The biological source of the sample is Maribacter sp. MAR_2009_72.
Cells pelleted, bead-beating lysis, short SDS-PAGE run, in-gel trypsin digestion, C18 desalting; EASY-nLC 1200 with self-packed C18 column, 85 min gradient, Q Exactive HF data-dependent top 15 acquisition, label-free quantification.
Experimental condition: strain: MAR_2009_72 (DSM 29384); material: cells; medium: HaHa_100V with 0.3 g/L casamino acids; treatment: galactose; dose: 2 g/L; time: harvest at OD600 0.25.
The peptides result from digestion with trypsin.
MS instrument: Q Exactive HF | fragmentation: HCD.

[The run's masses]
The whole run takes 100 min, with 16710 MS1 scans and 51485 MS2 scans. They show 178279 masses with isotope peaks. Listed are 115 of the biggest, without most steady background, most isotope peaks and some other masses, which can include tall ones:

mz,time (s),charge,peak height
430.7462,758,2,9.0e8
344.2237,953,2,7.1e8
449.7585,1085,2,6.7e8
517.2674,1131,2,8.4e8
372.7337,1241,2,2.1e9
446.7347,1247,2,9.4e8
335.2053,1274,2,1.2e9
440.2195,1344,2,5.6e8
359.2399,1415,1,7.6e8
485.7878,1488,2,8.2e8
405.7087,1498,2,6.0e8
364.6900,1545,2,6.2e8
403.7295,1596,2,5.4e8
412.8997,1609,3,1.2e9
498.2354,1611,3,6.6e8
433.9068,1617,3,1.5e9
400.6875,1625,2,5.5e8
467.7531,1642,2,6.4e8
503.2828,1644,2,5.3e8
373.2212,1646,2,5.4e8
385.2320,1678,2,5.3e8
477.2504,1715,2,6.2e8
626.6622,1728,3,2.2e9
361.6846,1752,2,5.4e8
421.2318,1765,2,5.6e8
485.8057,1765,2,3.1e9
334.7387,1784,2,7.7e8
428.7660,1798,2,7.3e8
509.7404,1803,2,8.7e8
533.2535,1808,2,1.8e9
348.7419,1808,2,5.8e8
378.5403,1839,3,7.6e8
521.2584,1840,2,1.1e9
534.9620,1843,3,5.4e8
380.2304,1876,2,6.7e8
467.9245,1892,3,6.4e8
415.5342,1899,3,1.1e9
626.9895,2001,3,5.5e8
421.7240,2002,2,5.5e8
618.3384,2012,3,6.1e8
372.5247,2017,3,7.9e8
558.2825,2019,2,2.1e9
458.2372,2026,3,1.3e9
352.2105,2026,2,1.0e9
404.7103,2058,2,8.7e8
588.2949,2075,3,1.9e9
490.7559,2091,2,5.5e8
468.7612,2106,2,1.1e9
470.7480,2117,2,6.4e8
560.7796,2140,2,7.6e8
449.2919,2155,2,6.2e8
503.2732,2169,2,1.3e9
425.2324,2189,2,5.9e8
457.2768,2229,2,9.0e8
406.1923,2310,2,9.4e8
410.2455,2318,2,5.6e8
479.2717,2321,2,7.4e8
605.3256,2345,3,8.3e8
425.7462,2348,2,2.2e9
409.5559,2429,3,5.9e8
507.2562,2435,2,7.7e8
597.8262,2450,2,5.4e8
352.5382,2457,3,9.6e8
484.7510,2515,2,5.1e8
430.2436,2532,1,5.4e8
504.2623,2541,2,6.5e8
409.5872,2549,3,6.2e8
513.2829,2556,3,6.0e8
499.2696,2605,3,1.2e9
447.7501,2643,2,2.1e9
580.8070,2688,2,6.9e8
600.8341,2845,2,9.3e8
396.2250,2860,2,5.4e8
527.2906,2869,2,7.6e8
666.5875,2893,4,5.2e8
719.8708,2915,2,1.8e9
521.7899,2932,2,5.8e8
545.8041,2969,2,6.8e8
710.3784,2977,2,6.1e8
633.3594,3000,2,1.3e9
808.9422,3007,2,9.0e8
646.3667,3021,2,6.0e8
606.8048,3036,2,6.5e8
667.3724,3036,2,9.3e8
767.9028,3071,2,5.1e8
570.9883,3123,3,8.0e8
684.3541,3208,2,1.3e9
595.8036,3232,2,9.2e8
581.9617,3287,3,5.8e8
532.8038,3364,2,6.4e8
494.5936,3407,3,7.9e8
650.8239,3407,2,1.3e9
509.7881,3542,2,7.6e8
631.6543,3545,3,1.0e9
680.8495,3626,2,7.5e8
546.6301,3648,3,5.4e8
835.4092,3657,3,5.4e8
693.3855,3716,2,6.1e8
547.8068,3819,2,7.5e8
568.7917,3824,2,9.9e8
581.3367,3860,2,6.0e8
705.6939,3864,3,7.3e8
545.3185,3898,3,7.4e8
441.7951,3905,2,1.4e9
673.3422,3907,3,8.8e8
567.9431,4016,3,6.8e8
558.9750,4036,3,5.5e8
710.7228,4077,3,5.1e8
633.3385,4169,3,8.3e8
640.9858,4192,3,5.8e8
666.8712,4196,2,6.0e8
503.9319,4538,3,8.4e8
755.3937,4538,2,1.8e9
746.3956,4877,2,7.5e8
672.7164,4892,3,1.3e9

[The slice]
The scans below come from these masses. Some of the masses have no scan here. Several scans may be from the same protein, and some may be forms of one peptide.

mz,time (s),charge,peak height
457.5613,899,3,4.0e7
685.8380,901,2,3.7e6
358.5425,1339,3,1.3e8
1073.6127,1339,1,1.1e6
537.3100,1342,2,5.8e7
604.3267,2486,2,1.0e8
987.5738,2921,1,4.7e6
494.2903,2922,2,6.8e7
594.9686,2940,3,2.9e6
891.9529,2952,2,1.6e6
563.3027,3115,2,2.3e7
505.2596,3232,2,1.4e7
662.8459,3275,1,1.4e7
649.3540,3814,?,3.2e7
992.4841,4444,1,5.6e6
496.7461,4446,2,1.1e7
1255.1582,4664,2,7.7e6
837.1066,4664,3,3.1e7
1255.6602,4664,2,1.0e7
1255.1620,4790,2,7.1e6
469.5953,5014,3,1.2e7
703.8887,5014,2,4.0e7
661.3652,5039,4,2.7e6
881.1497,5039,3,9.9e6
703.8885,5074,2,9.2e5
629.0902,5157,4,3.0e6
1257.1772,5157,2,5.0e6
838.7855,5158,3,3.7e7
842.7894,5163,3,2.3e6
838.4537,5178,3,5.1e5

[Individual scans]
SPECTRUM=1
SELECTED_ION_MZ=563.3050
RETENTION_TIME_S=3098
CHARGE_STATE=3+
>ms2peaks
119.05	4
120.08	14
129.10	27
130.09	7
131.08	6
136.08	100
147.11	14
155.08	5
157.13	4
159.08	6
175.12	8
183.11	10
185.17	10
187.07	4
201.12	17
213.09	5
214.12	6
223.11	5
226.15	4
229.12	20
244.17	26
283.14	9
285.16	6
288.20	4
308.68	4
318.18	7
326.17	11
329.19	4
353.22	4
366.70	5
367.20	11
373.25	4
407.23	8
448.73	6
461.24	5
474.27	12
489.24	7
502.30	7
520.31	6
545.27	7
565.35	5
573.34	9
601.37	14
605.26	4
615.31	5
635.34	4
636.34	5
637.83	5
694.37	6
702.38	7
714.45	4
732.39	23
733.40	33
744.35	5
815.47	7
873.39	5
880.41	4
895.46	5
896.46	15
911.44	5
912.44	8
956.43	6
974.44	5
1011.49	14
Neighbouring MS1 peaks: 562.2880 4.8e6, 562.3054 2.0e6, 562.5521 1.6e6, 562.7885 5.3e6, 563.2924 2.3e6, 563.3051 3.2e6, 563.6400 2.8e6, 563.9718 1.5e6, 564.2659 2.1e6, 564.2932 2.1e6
Sequences that fit:
#1 RTDLEEETIVEVVR: 90%
Fragment matches: y1 175.12, y3 373.25, y4 502.30, y5 601.37, b5 615.31, y6 714.45, b6 744.35, b7 873.39, b8-18 956.43, b8 974.44

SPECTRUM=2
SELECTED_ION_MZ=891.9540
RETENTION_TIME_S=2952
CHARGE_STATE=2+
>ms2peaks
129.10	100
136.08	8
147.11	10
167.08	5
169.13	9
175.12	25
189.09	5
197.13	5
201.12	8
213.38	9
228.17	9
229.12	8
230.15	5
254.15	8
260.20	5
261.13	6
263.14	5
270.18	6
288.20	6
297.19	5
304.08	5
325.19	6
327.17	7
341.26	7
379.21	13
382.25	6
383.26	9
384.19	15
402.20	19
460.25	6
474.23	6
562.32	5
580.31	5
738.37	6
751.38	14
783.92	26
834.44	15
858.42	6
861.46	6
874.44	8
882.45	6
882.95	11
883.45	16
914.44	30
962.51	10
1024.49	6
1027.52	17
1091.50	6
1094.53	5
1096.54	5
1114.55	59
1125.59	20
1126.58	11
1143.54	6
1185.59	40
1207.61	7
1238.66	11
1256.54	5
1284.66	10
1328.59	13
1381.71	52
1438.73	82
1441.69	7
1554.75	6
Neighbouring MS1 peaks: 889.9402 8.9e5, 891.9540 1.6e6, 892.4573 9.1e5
Sequences that fit:
#1 DLEGEIYTAEVHHIR with an M+1 precursor: 85%
Fragment matches: immonium Y 136.08, y1 175.12, a2 201.12, b2 229.12, y2 288.20, y4 562.32, y7 861.46, parent-18^2 882.45, parent-18^2 isotope 882.95, parent-18^2 2nd isotope 883.45, y8 962.51, y9 1125.59, y10 1238.66

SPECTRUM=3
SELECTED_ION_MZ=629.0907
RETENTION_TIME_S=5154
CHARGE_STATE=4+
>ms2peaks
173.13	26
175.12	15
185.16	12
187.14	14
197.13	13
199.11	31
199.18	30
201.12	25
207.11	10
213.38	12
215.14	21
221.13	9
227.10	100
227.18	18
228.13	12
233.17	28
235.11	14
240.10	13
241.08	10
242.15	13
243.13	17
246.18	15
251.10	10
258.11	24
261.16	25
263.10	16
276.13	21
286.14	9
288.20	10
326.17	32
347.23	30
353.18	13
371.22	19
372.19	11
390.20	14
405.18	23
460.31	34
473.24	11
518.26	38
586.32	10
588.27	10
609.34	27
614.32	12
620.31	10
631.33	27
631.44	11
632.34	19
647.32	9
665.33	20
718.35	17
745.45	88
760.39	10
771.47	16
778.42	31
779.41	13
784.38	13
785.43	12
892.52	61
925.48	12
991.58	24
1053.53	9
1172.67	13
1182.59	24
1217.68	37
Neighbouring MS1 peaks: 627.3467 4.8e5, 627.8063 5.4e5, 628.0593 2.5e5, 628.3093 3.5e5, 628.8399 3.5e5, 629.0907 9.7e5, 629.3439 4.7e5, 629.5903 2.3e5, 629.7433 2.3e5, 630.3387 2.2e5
Sequences that fit:
#1 FLEQLFFQEIPEVFDGLITVK with an M+1 precursor: 99%
Fragment matches: int TV-28 173.13, int IT-28 187.14, int IT-18 197.13, int PE-28 199.11, int LI-28 199.18, int TV 201.12, int IT 215.14, int PE 227.10, int LI 227.18, a2 233.17, int FD-28 235.11, int EQ-18 240.10, int QL 242.15, int LE 243.13, y2 246.18, int EQ 258.11, b2 261.16, int FD 263.10, int FQ 276.13, int DGL 286.14, int PEV 326.17, y3 347.23, b3-18 372.19, b3 390.20, int FQE 405.18, y4 460.31, int PEVF 473.24, b4 518.26, int PEVFD 588.27, y11^2 609.34, b5-17 614.32, y7 745.45, b6 778.42, y14-18^2 785.43, y8 892.52, b7 925.48, y9 991.58, b8 1053.53, b9 1182.59, y11 1217.68

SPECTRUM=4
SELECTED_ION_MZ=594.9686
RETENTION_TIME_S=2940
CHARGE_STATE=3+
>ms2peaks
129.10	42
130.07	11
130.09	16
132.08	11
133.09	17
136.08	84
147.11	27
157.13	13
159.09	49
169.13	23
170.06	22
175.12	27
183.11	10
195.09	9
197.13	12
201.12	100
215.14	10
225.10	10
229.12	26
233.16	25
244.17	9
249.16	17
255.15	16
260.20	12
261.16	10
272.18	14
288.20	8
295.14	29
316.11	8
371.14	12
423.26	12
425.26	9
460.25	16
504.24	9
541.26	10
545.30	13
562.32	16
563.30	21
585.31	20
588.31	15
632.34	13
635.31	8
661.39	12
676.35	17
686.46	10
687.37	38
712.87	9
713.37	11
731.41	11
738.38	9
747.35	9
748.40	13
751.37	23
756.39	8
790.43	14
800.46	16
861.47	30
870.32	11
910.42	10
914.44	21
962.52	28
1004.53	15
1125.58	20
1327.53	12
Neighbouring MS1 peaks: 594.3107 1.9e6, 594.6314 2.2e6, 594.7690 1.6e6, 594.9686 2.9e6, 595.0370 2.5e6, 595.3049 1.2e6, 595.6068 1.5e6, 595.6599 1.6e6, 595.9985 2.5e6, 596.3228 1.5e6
Sequences that fit:
#1 DLEGEIYTAEVHHIR with an M+1 precursor: 99%
Fragment matches: immonium Y 136.08, y1 175.12, a2 201.12, b2 229.12, y2 288.20, int EGE 316.11, y3 425.26, y4 562.32, y9^2 563.30, y5 661.39, y12^2 712.87, y12^2 isotope 713.37, y6 790.43, y7 861.47, y8 962.52, y9 1125.58

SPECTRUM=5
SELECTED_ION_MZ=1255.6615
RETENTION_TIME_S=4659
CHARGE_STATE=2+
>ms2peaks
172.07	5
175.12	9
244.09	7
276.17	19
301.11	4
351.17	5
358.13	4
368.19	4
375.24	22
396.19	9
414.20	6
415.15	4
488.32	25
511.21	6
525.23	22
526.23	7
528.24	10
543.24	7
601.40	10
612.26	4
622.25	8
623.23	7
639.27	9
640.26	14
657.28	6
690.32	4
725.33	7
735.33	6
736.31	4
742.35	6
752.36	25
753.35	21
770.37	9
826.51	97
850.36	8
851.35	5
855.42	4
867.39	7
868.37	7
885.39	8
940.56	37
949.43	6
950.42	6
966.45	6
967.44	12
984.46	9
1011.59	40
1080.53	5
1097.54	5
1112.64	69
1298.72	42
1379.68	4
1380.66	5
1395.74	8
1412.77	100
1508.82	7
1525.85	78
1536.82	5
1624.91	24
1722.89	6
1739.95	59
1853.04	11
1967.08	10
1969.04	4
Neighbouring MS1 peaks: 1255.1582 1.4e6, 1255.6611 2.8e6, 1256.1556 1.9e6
Sequences that fit:
#1 ELGNENIDVINWTANPQLLVTR with an M+1 precursor: 99%
Fragment matches: int GN 172.07, y1 175.12, int NE 244.09, y2 276.17, int GNE 301.11, int NEN 358.13, y3 375.24, b4-18 396.19, b4 414.20, int GNEN 415.15, y4 488.32, b5-18 525.23, b5 543.24, y5 601.40, b6-18 639.27, b6-17 640.26, b6 657.28, b7-18 752.36, b7-17 753.35, b7 770.37, y7 826.51, b8-18 867.39, b8-17 868.37, b8 885.39, y8 940.56, b9-18 966.45, b9-17 967.44, b9 984.46, y9 1011.59, b10-17 1080.53, b10 1097.54, y10 1112.64, y11 1298.72, b12-17 1380.66, y12-17 1395.74, y12 1412.77, y13-17 1508.82, y13 1525.85, y14 1624.91, y15 1739.95, y16 1853.04, y17 1967.08

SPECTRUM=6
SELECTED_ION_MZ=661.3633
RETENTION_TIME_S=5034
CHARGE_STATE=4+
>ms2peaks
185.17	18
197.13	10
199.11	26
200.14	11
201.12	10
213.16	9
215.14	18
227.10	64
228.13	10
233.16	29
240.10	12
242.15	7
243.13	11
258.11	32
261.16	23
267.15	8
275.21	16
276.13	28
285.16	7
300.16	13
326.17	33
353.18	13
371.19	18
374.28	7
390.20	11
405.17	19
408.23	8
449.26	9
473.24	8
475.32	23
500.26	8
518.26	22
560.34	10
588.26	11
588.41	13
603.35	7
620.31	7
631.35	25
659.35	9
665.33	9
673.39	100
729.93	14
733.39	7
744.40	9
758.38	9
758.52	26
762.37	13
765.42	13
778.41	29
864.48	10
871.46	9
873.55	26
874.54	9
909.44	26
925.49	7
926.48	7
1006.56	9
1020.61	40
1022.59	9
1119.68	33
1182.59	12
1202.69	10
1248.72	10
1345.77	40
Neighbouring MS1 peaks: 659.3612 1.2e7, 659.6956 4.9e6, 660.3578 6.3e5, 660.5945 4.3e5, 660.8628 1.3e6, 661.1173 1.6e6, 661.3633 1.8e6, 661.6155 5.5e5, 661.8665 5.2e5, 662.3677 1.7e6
Sequences that fit:
#1 FLEQLFFQEIPEVFDGLITVKK with an M+2 precursor: 98%
Fragment matches: int IT-18 197.13, int PE-28 199.11, int TV 201.12, int IT 215.14, int PE 227.10, a2 233.16, int EQ-18 240.10, int QL 242.15, int LE 243.13, int EQ 258.11, b2 261.16, y2 275.21, int FQ 276.13, int PEV 326.17, int LEQ-18 353.18, int LEQ 371.19, y3 374.28, b3 390.20, int FQE 405.17, int LFF 408.23, y12^3 449.26, int PEVF 473.24, y4 475.32, b4-18 500.26, b4 518.26, y10^2 560.34, y5 588.41, a5 603.35, b5 631.35, y12^2 673.39, y13^2 729.93, y7 758.52, b6 778.41, y8 873.55, b7 925.49, y9 1020.61, y10 1119.68, b9 1182.59, y11 1248.72, y12 1345.77

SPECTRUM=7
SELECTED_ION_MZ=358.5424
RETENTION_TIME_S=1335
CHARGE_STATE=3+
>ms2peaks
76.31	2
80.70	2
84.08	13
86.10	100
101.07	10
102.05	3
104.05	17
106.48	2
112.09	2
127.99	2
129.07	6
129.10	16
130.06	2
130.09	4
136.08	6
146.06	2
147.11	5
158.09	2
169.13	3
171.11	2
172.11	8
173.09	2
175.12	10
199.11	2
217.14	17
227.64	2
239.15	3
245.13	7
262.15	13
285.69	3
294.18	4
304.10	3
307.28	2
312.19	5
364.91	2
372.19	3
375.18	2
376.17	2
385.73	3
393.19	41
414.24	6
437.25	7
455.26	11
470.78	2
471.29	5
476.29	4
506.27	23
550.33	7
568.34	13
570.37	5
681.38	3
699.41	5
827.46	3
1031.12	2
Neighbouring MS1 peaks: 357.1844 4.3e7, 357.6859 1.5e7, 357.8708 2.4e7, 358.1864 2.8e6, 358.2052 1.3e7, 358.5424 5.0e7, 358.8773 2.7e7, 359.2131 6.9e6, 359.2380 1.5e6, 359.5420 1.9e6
Sequences that fit:
#1 GAKPTIIMSR: 99%
Fragment matches: immonium K-17 84.08, immonium L/I 86.10, a2 101.07, immonium M 104.05, immonium R-17 112.09, b2 129.07, y1-17 158.09, int PT-28 171.11, y1 175.12, int PT 199.11, b3-18 239.15, y2-17 245.13, y2 262.15, int PTI-18 294.18, int PTI 312.19, y3-18 375.18, y3-17 376.17, y3 393.19, b5-18 437.25, b5 455.26, y4 506.27, b6-18 550.33, b6 568.34

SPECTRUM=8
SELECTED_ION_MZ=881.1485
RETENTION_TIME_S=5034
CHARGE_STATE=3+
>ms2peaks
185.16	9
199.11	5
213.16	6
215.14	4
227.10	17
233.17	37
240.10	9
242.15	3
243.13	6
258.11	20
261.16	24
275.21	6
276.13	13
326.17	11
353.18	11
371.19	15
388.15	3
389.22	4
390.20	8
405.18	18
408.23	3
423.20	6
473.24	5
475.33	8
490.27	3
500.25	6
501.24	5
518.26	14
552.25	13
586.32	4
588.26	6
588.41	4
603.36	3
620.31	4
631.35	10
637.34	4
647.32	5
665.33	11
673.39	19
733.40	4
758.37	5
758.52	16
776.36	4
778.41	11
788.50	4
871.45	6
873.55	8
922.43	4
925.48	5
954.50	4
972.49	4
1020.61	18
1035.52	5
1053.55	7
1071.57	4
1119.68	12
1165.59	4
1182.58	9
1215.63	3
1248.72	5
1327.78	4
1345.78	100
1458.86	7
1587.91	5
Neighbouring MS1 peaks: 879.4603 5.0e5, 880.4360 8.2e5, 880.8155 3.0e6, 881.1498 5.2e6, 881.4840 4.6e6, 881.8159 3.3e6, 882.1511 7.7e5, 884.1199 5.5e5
Sequences that fit:
#1 FLEQLFFQEIPEVFDGLITVKK with an M+1 precursor: 99%
Fragment matches: int PE-28 199.11, int IT 215.14, int PE 227.10, a2 233.17, int EQ-18 240.10, int QL 242.15, int LE 243.13, int EQ 258.11, b2 261.16, y2 275.21, int FQ 276.13, int PEV 326.17, int LEQ-18 353.18, int LEQ 371.19, int QLF 389.22, b3 390.20, int FQE 405.18, int LFF 408.23, int FFQ 423.20, int PEVF 473.24, y4 475.33, a4 490.27, b4-18 500.25, b4-17 501.24, b4 518.26, int FFQE 552.25, int PEVFD 588.26, y5 588.41, b5 631.35, y12^2 673.39, y7 758.52, b6 778.41, y8 873.55, b7 925.48, y9 1020.61, y10 1119.68, b9 1182.58, y11 1248.72, y12 1345.78, y13 1458.86, y14 1587.91

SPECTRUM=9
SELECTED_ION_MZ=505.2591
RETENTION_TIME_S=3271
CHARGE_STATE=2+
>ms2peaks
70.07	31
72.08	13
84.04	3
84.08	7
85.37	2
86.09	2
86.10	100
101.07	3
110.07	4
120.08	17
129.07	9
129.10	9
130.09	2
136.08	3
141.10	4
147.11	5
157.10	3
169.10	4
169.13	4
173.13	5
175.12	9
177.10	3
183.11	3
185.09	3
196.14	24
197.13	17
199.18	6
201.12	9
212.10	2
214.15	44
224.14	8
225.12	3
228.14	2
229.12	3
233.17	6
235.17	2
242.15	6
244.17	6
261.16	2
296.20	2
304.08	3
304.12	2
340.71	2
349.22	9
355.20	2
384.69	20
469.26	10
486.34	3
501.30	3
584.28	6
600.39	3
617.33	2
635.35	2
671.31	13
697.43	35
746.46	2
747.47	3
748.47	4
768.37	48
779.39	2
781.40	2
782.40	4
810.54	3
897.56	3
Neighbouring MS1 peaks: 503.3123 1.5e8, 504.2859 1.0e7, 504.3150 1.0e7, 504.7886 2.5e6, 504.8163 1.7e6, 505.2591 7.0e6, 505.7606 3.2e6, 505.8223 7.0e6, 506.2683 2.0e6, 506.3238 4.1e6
Sequences that fit:
#1 QIPSDFFR: 99%
Fragment matches: immonium P 70.07, immonium Q-17 84.04, immonium L/I 86.10, a1 101.07, immonium F 120.08, int PS-28 157.10, y1 175.12, int PS 185.09, a2 214.15, b2-18 224.14, b2-17 225.12, b2 242.15, y6^2 384.69, y3 469.26, y4 584.28, y5 671.31, y6 768.37

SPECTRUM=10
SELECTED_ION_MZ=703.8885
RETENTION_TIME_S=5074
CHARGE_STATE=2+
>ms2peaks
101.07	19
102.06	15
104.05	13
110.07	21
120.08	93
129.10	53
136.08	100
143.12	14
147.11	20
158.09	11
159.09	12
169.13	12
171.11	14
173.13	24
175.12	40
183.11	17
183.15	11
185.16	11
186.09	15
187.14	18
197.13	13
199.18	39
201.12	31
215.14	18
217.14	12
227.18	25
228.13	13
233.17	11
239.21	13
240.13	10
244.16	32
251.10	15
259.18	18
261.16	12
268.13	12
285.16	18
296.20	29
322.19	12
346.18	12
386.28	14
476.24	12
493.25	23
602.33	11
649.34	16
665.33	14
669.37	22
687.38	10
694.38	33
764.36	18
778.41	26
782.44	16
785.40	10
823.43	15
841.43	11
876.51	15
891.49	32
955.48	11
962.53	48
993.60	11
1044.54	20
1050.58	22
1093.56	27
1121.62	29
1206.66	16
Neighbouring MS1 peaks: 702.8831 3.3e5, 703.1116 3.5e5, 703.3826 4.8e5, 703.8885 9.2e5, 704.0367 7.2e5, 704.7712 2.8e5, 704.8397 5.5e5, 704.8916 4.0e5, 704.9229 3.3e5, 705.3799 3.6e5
Sequences that fit:
#1 VTLMAILEDVFR: 99%
Fragment matches: immonium E 102.06, immonium M 104.05, immonium F 120.08, y1-17 158.09, a2 173.13, y1 175.12, b2-18 183.11, b2 201.12, b3-18 296.20, y2 322.19, int TLM 346.18, y5 665.33, y6 778.41, y7 891.49, y8 962.53, y9 1093.56, y10 1206.66
Likely also present: RGDIVQIFDIEAYITNNK, 3+, precursor 703.71. Ions: y1 147.11, y2 261.16, y4 476.24, b6 669.37, y7 823.43, b9 1044.54

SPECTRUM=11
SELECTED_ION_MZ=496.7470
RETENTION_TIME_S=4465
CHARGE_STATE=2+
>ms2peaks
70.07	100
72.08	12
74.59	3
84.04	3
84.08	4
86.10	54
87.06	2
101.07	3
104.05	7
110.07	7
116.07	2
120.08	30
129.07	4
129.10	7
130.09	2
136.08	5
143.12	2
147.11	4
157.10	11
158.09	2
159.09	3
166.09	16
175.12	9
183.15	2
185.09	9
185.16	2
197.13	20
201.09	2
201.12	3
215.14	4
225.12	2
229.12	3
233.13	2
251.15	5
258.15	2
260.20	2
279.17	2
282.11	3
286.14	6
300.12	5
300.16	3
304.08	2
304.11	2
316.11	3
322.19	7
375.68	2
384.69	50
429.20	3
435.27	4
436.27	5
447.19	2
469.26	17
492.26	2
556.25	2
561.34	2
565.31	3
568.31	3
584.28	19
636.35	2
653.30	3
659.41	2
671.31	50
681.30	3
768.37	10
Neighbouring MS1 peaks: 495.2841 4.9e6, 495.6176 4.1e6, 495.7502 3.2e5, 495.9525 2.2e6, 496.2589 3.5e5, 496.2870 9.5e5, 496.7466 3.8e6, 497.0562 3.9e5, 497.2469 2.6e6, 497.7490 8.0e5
Against scan 9, the neutral mass is about 17.02 Da lighter. The peaks in common include scan 9's y1, y3, y4, y6 and y6^2. Shifted by that mass: that scan's b2 to 225.12.
Sequences that fit:
#1 [Gln->pyro-Glu]-QIPSDFFR: 99%
Fragment matches: immonium P 70.07, a1 84.04, immonium L/I 86.10, immonium Q 101.07, immonium F 120.08, int PS-28 157.10, y1-17 158.09, y1 175.12, int PS 185.09, a2 197.13, b2 225.12, int PSD-18 282.11, int PSD 300.12, y2 322.19, y6-18^2 375.68, y6^2 384.69, int PSDF 447.19, y3 469.26, y4 584.28, b6-18 653.30, y6 768.37

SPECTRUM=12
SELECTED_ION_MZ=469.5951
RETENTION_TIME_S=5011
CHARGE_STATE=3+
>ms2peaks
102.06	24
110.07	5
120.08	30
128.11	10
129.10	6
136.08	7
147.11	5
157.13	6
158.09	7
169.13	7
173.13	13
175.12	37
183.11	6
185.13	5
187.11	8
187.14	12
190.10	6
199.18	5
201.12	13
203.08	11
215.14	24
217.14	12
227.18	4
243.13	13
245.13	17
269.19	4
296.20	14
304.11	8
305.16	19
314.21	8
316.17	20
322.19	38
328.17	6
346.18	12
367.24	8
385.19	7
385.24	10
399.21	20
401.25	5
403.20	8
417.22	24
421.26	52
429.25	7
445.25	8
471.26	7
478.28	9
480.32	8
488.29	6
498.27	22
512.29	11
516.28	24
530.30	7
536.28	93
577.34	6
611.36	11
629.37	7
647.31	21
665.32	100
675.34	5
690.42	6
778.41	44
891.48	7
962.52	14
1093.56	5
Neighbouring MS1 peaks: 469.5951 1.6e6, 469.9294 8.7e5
The same neutral mass as scan 10, at another charge. The peaks in common include scan 10's b2, y1, y2, y5, y6, y7, y8 and y9.
Sequences that fit:
#1 VTLMAILEDVFR: 99%
Fragment matches: immonium E 102.06, immonium F 120.08, int AI-28 157.13, y1-17 158.09, a2 173.13, y1 175.12, b2-18 183.11, int AI 185.13, int TL-28 187.14, int IL-28 199.18, b2 201.12, int MA 203.08, int TL 215.14, int LM-28 217.14, int IL 227.18, int LE 243.13, int LM 245.13, b3-18 296.20, y2-17 305.16, b3 314.21, int LMA 316.17, y2 322.19, int TLM-18 328.17, int TLM 346.18, int TLMA 417.22, y3 421.26, b4 445.25, a5 488.29, b5-18 498.27, b5 516.28, y4 536.28, b6-18 611.36, b6 629.37, y5-18 647.31, y5 665.32, y6 778.41, y7 891.48, y8 962.52, y9 1093.56

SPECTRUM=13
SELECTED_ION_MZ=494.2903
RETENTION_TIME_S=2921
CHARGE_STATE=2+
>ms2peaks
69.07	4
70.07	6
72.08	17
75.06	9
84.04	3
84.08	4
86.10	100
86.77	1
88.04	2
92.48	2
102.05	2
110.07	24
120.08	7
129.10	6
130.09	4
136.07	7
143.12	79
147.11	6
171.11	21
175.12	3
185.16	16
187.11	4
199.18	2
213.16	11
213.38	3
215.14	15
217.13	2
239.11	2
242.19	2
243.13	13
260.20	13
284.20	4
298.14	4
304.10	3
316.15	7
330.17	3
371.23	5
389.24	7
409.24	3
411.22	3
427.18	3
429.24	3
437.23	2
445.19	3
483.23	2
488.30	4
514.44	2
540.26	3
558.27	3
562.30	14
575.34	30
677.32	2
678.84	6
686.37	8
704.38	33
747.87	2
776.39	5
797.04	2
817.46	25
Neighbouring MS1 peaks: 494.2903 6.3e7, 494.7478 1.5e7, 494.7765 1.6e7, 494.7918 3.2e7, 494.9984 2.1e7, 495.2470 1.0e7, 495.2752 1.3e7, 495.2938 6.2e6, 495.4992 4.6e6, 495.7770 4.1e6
Sequences that fit:
#1 GIIESVELK: 99%
Fragment matches: immonium V 72.08, immonium E-18 84.04, immonium K-17 84.08, immonium L/I 86.10, immonium E 102.05, y1-18 129.10, y1-17 130.09, a2 143.12, y1 147.11, b2 171.11, int SV 187.11, int IE-28 215.14, y2-18 242.19, int IE 243.13, y2 260.20, b3 284.20, int ESV-18 298.14, int ESV 316.15, int IES 330.17, y3-18 371.23, y3 389.24, y7^2 409.24, int IESV 429.24, int ESVE 445.19, y4 488.30, y5 575.34, y6-18 686.37, y6 704.38, y7 817.46

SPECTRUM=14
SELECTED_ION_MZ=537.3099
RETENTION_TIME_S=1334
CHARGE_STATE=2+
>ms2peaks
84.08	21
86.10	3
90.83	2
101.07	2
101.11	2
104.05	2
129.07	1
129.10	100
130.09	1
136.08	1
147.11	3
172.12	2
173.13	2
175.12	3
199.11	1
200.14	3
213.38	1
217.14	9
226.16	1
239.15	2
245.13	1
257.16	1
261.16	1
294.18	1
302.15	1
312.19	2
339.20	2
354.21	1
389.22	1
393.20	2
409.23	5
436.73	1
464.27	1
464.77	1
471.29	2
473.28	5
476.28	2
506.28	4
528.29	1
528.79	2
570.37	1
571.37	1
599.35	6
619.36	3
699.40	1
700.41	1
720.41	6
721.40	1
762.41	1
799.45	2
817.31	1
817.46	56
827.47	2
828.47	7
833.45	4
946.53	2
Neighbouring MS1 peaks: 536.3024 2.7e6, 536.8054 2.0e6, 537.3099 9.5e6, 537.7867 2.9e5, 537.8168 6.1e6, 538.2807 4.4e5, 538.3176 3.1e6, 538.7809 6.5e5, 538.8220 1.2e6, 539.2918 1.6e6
The same neutral mass as scan 7, in a different charge state and at about the same time. The peaks in common include scan 7's b2, y1, y3 and y4.
Sequences that fit:
#1 GAKPTIIMSR: 99%
Fragment matches: immonium K-17 84.08, immonium L/I 86.10, a2 101.07, immonium K 101.11, immonium M 104.05, b2 129.07, y1 175.12, b3-18 239.15, b3 257.16, int PTI-18 294.18, int PTI 312.19, b4 354.21, y3 393.20, y7^2 409.23, y8-18^2 464.27, y8-17^2 464.77, y8^2 473.28, y4 506.28, parent-17^2 528.79, y5 619.36, y6 720.41, y7-18 799.45, y7 817.46
Likely also present: KLAYPIQNK, 2+, precursor 537.82. Ions: y1 147.11, y2 261.16, y3 389.22, b4 476.28, y5 599.35, y6 762.41, y7 833.45

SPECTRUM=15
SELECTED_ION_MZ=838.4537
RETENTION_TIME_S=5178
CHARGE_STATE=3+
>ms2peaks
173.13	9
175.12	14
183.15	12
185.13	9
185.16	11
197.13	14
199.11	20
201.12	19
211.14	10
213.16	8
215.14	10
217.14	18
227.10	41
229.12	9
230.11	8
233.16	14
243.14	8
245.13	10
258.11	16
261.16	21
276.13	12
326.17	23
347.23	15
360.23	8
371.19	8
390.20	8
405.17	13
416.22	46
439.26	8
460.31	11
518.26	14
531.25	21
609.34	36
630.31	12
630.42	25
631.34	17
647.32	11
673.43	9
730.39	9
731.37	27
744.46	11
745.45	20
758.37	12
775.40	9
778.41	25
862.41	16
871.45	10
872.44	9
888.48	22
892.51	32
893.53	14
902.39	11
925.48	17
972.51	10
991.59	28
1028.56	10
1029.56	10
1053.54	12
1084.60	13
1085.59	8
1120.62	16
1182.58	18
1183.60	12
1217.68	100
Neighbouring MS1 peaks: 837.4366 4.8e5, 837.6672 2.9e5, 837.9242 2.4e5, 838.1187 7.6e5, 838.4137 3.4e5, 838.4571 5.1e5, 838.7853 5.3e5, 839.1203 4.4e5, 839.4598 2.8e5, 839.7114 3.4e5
Sequences that fit:
#1 FLEQLFFQEIPEVFDGLITVK with an M+1 precursor: 99%
Fragment matches: int TV-28 173.13, int IP-28 183.15, int IT-18 197.13, int PE-28 199.11, int TV 201.12, int IP 211.14, int IT 215.14, int PE 227.10, int EV 229.12, int EQ-28 230.11, a2 233.16, int LE 243.14, int EQ 258.11, b2 261.16, int FQ 276.13, int PEV 326.17, y3 347.23, int LEQ 371.19, b3 390.20, int FQE 405.17, int IPEV 439.26, y4 460.31, b4 518.26, y11^2 609.34, y6 630.42, b5 631.34, y7 745.45, b6 778.41, y8 892.51, b7 925.48, y9 991.59, b8 1053.54, y10 1120.62, b9 1182.58, y11 1217.68

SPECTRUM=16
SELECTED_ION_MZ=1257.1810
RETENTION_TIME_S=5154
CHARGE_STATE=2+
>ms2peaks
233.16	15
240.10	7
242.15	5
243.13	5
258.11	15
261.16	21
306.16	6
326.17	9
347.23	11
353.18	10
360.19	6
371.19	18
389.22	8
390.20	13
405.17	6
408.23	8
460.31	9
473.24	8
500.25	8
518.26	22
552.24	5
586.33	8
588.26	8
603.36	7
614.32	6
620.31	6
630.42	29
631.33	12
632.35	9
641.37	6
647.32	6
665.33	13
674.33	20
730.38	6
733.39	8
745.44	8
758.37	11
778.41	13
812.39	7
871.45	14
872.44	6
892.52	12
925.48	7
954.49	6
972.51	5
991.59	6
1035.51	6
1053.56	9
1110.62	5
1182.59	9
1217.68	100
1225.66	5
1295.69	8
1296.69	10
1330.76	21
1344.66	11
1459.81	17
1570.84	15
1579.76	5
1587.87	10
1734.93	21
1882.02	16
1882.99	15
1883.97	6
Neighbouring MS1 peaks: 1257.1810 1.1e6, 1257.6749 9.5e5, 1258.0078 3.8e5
Sequences that fit:
#1 FLEQLFFQEIPEVFDGLITVK with an M+1 precursor: 99%
Fragment matches: a2 233.16, int EQ-18 240.10, int QL 242.15, int LE 243.13, int EQ 258.11, b2 261.16, int PEV 326.17, y3 347.23, int LEQ-18 353.18, int LEQ 371.19, int QLF 389.22, b3 390.20, int LFF 408.23, y4 460.31, int PEVF 473.24, b4-18 500.25, b4 518.26, int FFQE 552.24, int PEVFD 588.26, b5-17 614.32, y6 630.42, y7 745.44, b6 778.41, y8 892.52, b7 925.48, y9 991.59, b8-18 1035.51, b8 1053.56, b9 1182.59, y11 1217.68, y12 1330.76, y13 1459.81, y14-17 1570.84, y14 1587.87, y15 1734.93, y16 1882.02

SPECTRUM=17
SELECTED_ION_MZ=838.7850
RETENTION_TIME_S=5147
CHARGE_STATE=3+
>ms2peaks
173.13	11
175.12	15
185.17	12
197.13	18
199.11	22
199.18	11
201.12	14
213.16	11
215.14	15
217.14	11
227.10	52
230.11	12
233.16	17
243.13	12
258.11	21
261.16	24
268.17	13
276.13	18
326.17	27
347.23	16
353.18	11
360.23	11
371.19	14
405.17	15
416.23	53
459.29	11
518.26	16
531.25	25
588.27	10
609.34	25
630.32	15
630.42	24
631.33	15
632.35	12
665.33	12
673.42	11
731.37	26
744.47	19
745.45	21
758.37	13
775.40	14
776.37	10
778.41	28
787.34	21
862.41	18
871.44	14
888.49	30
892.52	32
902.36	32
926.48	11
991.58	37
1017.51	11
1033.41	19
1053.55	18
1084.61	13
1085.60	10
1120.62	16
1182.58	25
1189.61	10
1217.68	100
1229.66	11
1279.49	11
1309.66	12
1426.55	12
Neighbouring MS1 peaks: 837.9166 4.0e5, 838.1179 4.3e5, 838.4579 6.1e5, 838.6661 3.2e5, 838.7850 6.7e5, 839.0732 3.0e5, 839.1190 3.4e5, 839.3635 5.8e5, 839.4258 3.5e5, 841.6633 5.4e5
Sequences that fit:
#1 FLEQLFFQEIPEVFDGLITVK with an M+2 precursor: 98%
Fragment matches: a2 233.16, b2 261.16, int PEV 326.17, y3 347.23, int LEQ-18 353.18, int LEQ 371.19, int FQE 405.17, b4 518.26, y11^2 609.34, y6 630.42, y7 745.45, b6 778.41, y8 892.52, y9 991.58, b8 1053.55, y10 1120.62, b9 1182.58, y11 1217.68

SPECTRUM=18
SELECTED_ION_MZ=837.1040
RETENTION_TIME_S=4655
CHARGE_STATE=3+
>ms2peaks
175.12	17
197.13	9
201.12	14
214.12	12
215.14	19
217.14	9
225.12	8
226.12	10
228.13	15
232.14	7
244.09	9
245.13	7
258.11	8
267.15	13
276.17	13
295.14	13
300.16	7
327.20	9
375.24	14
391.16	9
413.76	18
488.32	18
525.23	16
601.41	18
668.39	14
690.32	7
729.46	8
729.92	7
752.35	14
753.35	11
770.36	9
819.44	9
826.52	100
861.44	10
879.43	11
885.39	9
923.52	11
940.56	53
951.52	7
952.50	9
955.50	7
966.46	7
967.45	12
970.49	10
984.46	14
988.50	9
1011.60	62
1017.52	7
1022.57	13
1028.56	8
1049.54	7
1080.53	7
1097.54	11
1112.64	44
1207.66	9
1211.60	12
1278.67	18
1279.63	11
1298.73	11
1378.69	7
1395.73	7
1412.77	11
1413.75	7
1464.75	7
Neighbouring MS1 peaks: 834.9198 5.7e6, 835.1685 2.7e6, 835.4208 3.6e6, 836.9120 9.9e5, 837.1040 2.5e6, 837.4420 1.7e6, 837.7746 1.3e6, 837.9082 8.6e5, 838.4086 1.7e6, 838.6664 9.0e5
Sequences that fit:
#1 ELGNENIDVINWTANPQLLVTR: 99%
Fragment matches: y1 175.12, int VT 201.12, a2 215.14, b2-18 225.12, int PQ 226.12, int NI 228.13, int NE 244.09, y2 276.17, b3 300.16, int VIN 327.20, y3 375.24, y7^2 413.76, y4 488.32, b5-18 525.23, y5 601.41, y6 729.46, b7-18 752.35, b7-17 753.35, b7 770.36, y7 826.52, y8 940.56, b9-18 966.46, b9-17 967.45, b9 984.46, y9 1011.60, b10-17 1080.53, b10 1097.54, y10 1112.64, b11 1211.60, y11 1298.73, y12-17 1395.73, y12 1412.77

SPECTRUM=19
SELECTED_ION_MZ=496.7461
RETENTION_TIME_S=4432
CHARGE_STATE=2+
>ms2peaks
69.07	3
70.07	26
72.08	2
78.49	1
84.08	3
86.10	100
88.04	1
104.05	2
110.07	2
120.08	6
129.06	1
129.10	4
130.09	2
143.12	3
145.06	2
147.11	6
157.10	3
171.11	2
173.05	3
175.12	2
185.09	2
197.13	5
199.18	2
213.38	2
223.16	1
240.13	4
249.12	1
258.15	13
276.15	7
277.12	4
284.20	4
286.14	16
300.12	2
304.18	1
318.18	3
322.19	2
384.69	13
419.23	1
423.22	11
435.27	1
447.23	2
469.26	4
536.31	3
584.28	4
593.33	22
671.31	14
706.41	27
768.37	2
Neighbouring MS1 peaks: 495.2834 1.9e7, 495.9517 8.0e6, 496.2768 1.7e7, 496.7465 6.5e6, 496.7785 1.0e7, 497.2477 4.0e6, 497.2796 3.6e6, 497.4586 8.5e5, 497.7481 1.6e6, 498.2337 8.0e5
Same precursor as scan 11. Recurring here: scan 11's y1, y2, y3, y4, y6 and y6^2.
Sequences that fit:
#1 [Gln->pyro-Glu]-QIPSDFFR: 99%
Fragment matches: immonium P 70.07, immonium L/I 86.10, immonium D 88.04, immonium F 120.08, int PS-28 157.10, y1 175.12, int PS 185.09, a2 197.13, int PSD 300.12, y2-18 304.18, y2 322.19, y6^2 384.69, y3 469.26, y4 584.28, y6 768.37

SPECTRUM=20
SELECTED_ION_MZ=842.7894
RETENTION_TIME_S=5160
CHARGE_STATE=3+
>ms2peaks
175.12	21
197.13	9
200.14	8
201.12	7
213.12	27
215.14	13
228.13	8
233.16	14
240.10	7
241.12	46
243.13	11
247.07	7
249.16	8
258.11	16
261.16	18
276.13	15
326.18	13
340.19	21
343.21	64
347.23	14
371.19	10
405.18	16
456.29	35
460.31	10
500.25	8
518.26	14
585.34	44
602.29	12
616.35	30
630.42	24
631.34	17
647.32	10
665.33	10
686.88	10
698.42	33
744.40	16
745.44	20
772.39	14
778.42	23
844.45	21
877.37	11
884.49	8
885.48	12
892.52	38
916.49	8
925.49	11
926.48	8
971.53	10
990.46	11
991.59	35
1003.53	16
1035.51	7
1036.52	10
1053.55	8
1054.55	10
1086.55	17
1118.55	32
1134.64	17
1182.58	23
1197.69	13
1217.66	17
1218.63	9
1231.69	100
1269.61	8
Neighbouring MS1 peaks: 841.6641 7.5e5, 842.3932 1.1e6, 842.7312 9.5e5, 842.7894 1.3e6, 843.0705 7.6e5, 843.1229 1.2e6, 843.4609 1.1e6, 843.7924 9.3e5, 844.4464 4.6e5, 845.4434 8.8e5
Sequences that fit:
#1 FLEQLFFQEIPE[Methyl]VFDGLITVK: 90%
Fragment matches: a2 233.16, b2 261.16, int EIP 340.19, y3 347.23, int FQE 405.18, y4 460.31, b4-18 500.25, b4 518.26, y11^2 616.35, y6 630.42, b5 631.34, y7 745.44, b6 778.42, y8 892.52, b7 925.49, y9 991.59, b8-17 1036.52, b8 1053.55, b8 isotope 1054.55, y10 1134.64, b9 1182.58, y11 1231.69

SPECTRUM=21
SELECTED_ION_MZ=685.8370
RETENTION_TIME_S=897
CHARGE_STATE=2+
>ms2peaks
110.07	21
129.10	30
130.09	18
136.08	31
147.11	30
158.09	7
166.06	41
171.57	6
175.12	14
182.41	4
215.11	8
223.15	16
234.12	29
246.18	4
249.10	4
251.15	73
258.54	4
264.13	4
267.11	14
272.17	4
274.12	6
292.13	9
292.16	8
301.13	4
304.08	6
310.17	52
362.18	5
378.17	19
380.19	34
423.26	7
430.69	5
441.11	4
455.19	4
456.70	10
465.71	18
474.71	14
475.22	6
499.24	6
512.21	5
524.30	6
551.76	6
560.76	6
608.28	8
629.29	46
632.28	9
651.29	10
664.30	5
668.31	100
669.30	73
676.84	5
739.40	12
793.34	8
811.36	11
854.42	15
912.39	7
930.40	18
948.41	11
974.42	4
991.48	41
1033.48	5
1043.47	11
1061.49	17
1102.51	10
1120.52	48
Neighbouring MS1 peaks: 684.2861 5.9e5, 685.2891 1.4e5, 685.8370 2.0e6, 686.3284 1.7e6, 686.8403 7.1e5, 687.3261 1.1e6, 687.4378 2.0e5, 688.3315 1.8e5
Sequences that fit:
#1 IHEHDNTTIYK: 99%
Fragment matches: immonium H 110.07, y1-18 129.10, y1-17 130.09, immonium Y 136.08, y1 147.11, a2 223.15, int HE-18 249.10, b2 251.15, int HE 267.11, y2 310.17, b3-18 362.18, b3 380.19, y3 423.26, b8-18^2 465.71, b8^2 474.71, b4-18 499.24, y4 524.30, y9-18^2 551.76, y9^2 560.76, y10^2 629.29, b5 632.28, y6 739.40, y7 854.42, b8-18 930.40, b8 948.41, y8 991.48, b9 1061.49, y9-18 1102.51, y9 1120.52

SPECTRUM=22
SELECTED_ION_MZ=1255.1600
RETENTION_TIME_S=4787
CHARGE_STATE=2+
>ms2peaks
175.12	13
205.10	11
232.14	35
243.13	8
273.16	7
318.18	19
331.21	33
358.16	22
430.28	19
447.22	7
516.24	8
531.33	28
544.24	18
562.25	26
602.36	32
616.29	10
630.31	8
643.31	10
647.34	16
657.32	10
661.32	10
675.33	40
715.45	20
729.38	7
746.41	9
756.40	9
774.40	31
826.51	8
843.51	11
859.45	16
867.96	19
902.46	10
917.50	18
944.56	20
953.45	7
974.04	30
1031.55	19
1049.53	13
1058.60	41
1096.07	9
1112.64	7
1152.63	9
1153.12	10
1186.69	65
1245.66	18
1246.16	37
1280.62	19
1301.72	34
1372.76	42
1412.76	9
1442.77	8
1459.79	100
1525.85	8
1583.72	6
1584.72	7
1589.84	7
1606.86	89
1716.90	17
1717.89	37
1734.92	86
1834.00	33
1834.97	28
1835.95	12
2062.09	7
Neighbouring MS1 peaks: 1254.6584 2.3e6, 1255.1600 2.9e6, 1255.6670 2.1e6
Sequences that fit:
#1 GFLEDLVQFSADKNTQLATVVGR with an M+1 precursor: 90%
Fragment matches: y1 175.12, b2 205.10, y2 232.14, int LE 243.13, b3 318.18, y3 331.21, int LED 358.16, y4 430.28, b4 447.22, y5 531.33, b5-18 544.24, b5 562.25, y6 602.36, a6 647.34, b6-18 657.32, b6 675.33, y7 715.45, a7 746.41, b7-18 756.40, b7 774.40, y8 843.51, y16-17^2 859.45, y16^2 867.96, b8 902.46, y17^2 917.50, y9 944.56, y18^2 974.04, y19^2 1031.55, b9 1049.53, y10 1058.60, y20^2 1096.07, y11 1186.69, parent-18^2 1245.66, parent-17^2 1246.16, y12 1301.72, y13 1372.76, y14-17 1442.77, y14 1459.79, y15-17 1589.84, y15 1606.86, y16-18 1716.90, y16-17 1717.89, y16 1734.92, y17 1834.00, y19 2062.09

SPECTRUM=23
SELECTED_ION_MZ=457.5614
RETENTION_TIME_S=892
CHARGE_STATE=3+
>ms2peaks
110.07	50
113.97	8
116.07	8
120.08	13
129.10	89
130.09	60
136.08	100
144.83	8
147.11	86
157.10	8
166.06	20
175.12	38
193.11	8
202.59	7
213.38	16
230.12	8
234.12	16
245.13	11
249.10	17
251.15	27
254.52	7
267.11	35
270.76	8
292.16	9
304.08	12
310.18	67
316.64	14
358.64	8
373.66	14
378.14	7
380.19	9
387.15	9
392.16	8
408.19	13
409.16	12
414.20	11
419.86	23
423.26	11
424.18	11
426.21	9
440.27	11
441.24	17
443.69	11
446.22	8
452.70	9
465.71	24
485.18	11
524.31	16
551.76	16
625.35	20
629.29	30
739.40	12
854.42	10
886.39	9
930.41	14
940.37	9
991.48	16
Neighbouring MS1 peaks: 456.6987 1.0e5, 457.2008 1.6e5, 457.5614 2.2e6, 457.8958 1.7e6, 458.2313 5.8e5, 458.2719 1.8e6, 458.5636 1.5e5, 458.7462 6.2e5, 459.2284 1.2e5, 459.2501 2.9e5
Same neutral mass as scan 21, at another charge and at about the same time. Shared peaks include that scan's y1, y2, y3, y4, y6, y7, y8 and y10^2.
Sequences that fit:
#1 IHEHDNTTIYK: 99%
Fragment matches: immonium H 110.07, y1-18 129.10, y1-17 130.09, immonium Y 136.08, y1 147.11, int HE-18 249.10, b2 251.15, int HE 267.11, y2 310.18, b5^2 316.64, b6^2 373.66, b3 380.19, y10^3 419.86, y3 423.26, b7^2 424.18, b8-18^2 465.71, y4 524.31, y9-18^2 551.76, y5 625.35, y10^2 629.29, y6 739.40, y7 854.42, b8-18 930.41, y8 991.48

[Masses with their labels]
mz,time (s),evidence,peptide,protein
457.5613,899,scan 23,IHEHDNTTIYK,nusA
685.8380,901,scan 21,IHEHDNTTIYK,nusA
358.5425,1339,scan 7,GAKPTIIMSR,nusA
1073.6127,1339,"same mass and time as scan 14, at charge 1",GAKPTIIMSR,nusA
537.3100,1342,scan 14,GAKPTIIMSR,nusA
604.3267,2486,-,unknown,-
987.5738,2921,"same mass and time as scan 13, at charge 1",GIIESVELK,a variant or close relative of nusA
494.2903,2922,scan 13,GIIESVELK,a variant or close relative of nusA
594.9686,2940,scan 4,DLEGEIYTAEVHHIR with an M+1 precursor,nusA
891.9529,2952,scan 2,DLEGEIYTAEVHHIR with an M+1 precursor,nusA
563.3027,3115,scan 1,RTDLEEETIVEVVR,a variant or close relative of nusA
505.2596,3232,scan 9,QIPSDFFR,nusA
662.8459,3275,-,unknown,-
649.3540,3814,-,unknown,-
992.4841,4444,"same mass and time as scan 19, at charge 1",[Gln->pyro-Glu]-QIPSDFFR,nusA
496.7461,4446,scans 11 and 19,[Gln->pyro-Glu]-QIPSDFFR,nusA
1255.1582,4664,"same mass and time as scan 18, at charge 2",ELGNENIDVINWTANPQLLVTR,nusA
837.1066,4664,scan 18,ELGNENIDVINWTANPQLLVTR,nusA
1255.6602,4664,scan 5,ELGNENIDVINWTANPQLLVTR with an M+1 precursor,nusA
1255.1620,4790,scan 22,GFLEDLVQFSADKNTQLATVVGR with an M+1 precursor,-
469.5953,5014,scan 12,VTLMAILEDVFR,nusA
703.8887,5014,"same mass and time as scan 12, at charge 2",VTLMAILEDVFR,nusA
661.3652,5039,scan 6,FLEQLFFQEIPEVFDGLITVKK with an M+2 precursor,nusA
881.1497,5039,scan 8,FLEQLFFQEIPEVFDGLITVKK with an M+1 precursor,nusA
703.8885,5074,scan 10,VTLMAILEDVFR,nusA
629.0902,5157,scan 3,FLEQLFFQEIPEVFDGLITVK with an M+1 precursor,nusA
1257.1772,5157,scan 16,FLEQLFFQEIPEVFDGLITVK with an M+1 precursor,nusA
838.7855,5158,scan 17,FLEQLFFQEIPEVFDGLITVK with an M+2 precursor,nusA
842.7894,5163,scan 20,FLEQLFFQEIPE[Methyl]VFDGLITVK,nusA
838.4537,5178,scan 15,FLEQLFFQEIPEVFDGLITVK with an M+1 precursor,nusA

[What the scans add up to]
- Scans 1, 2, 3, 4, 5, 6, 7, 8, 9, 10, 11, 12, 13, 14, 15, 16, 17, 18, 19, 20, 21 and 23: 10 peptides of Transcription termination/antitermination protein NusA (nusA, A0A1H4MUA6, Maribacter dokdonensis) or of its close relatives.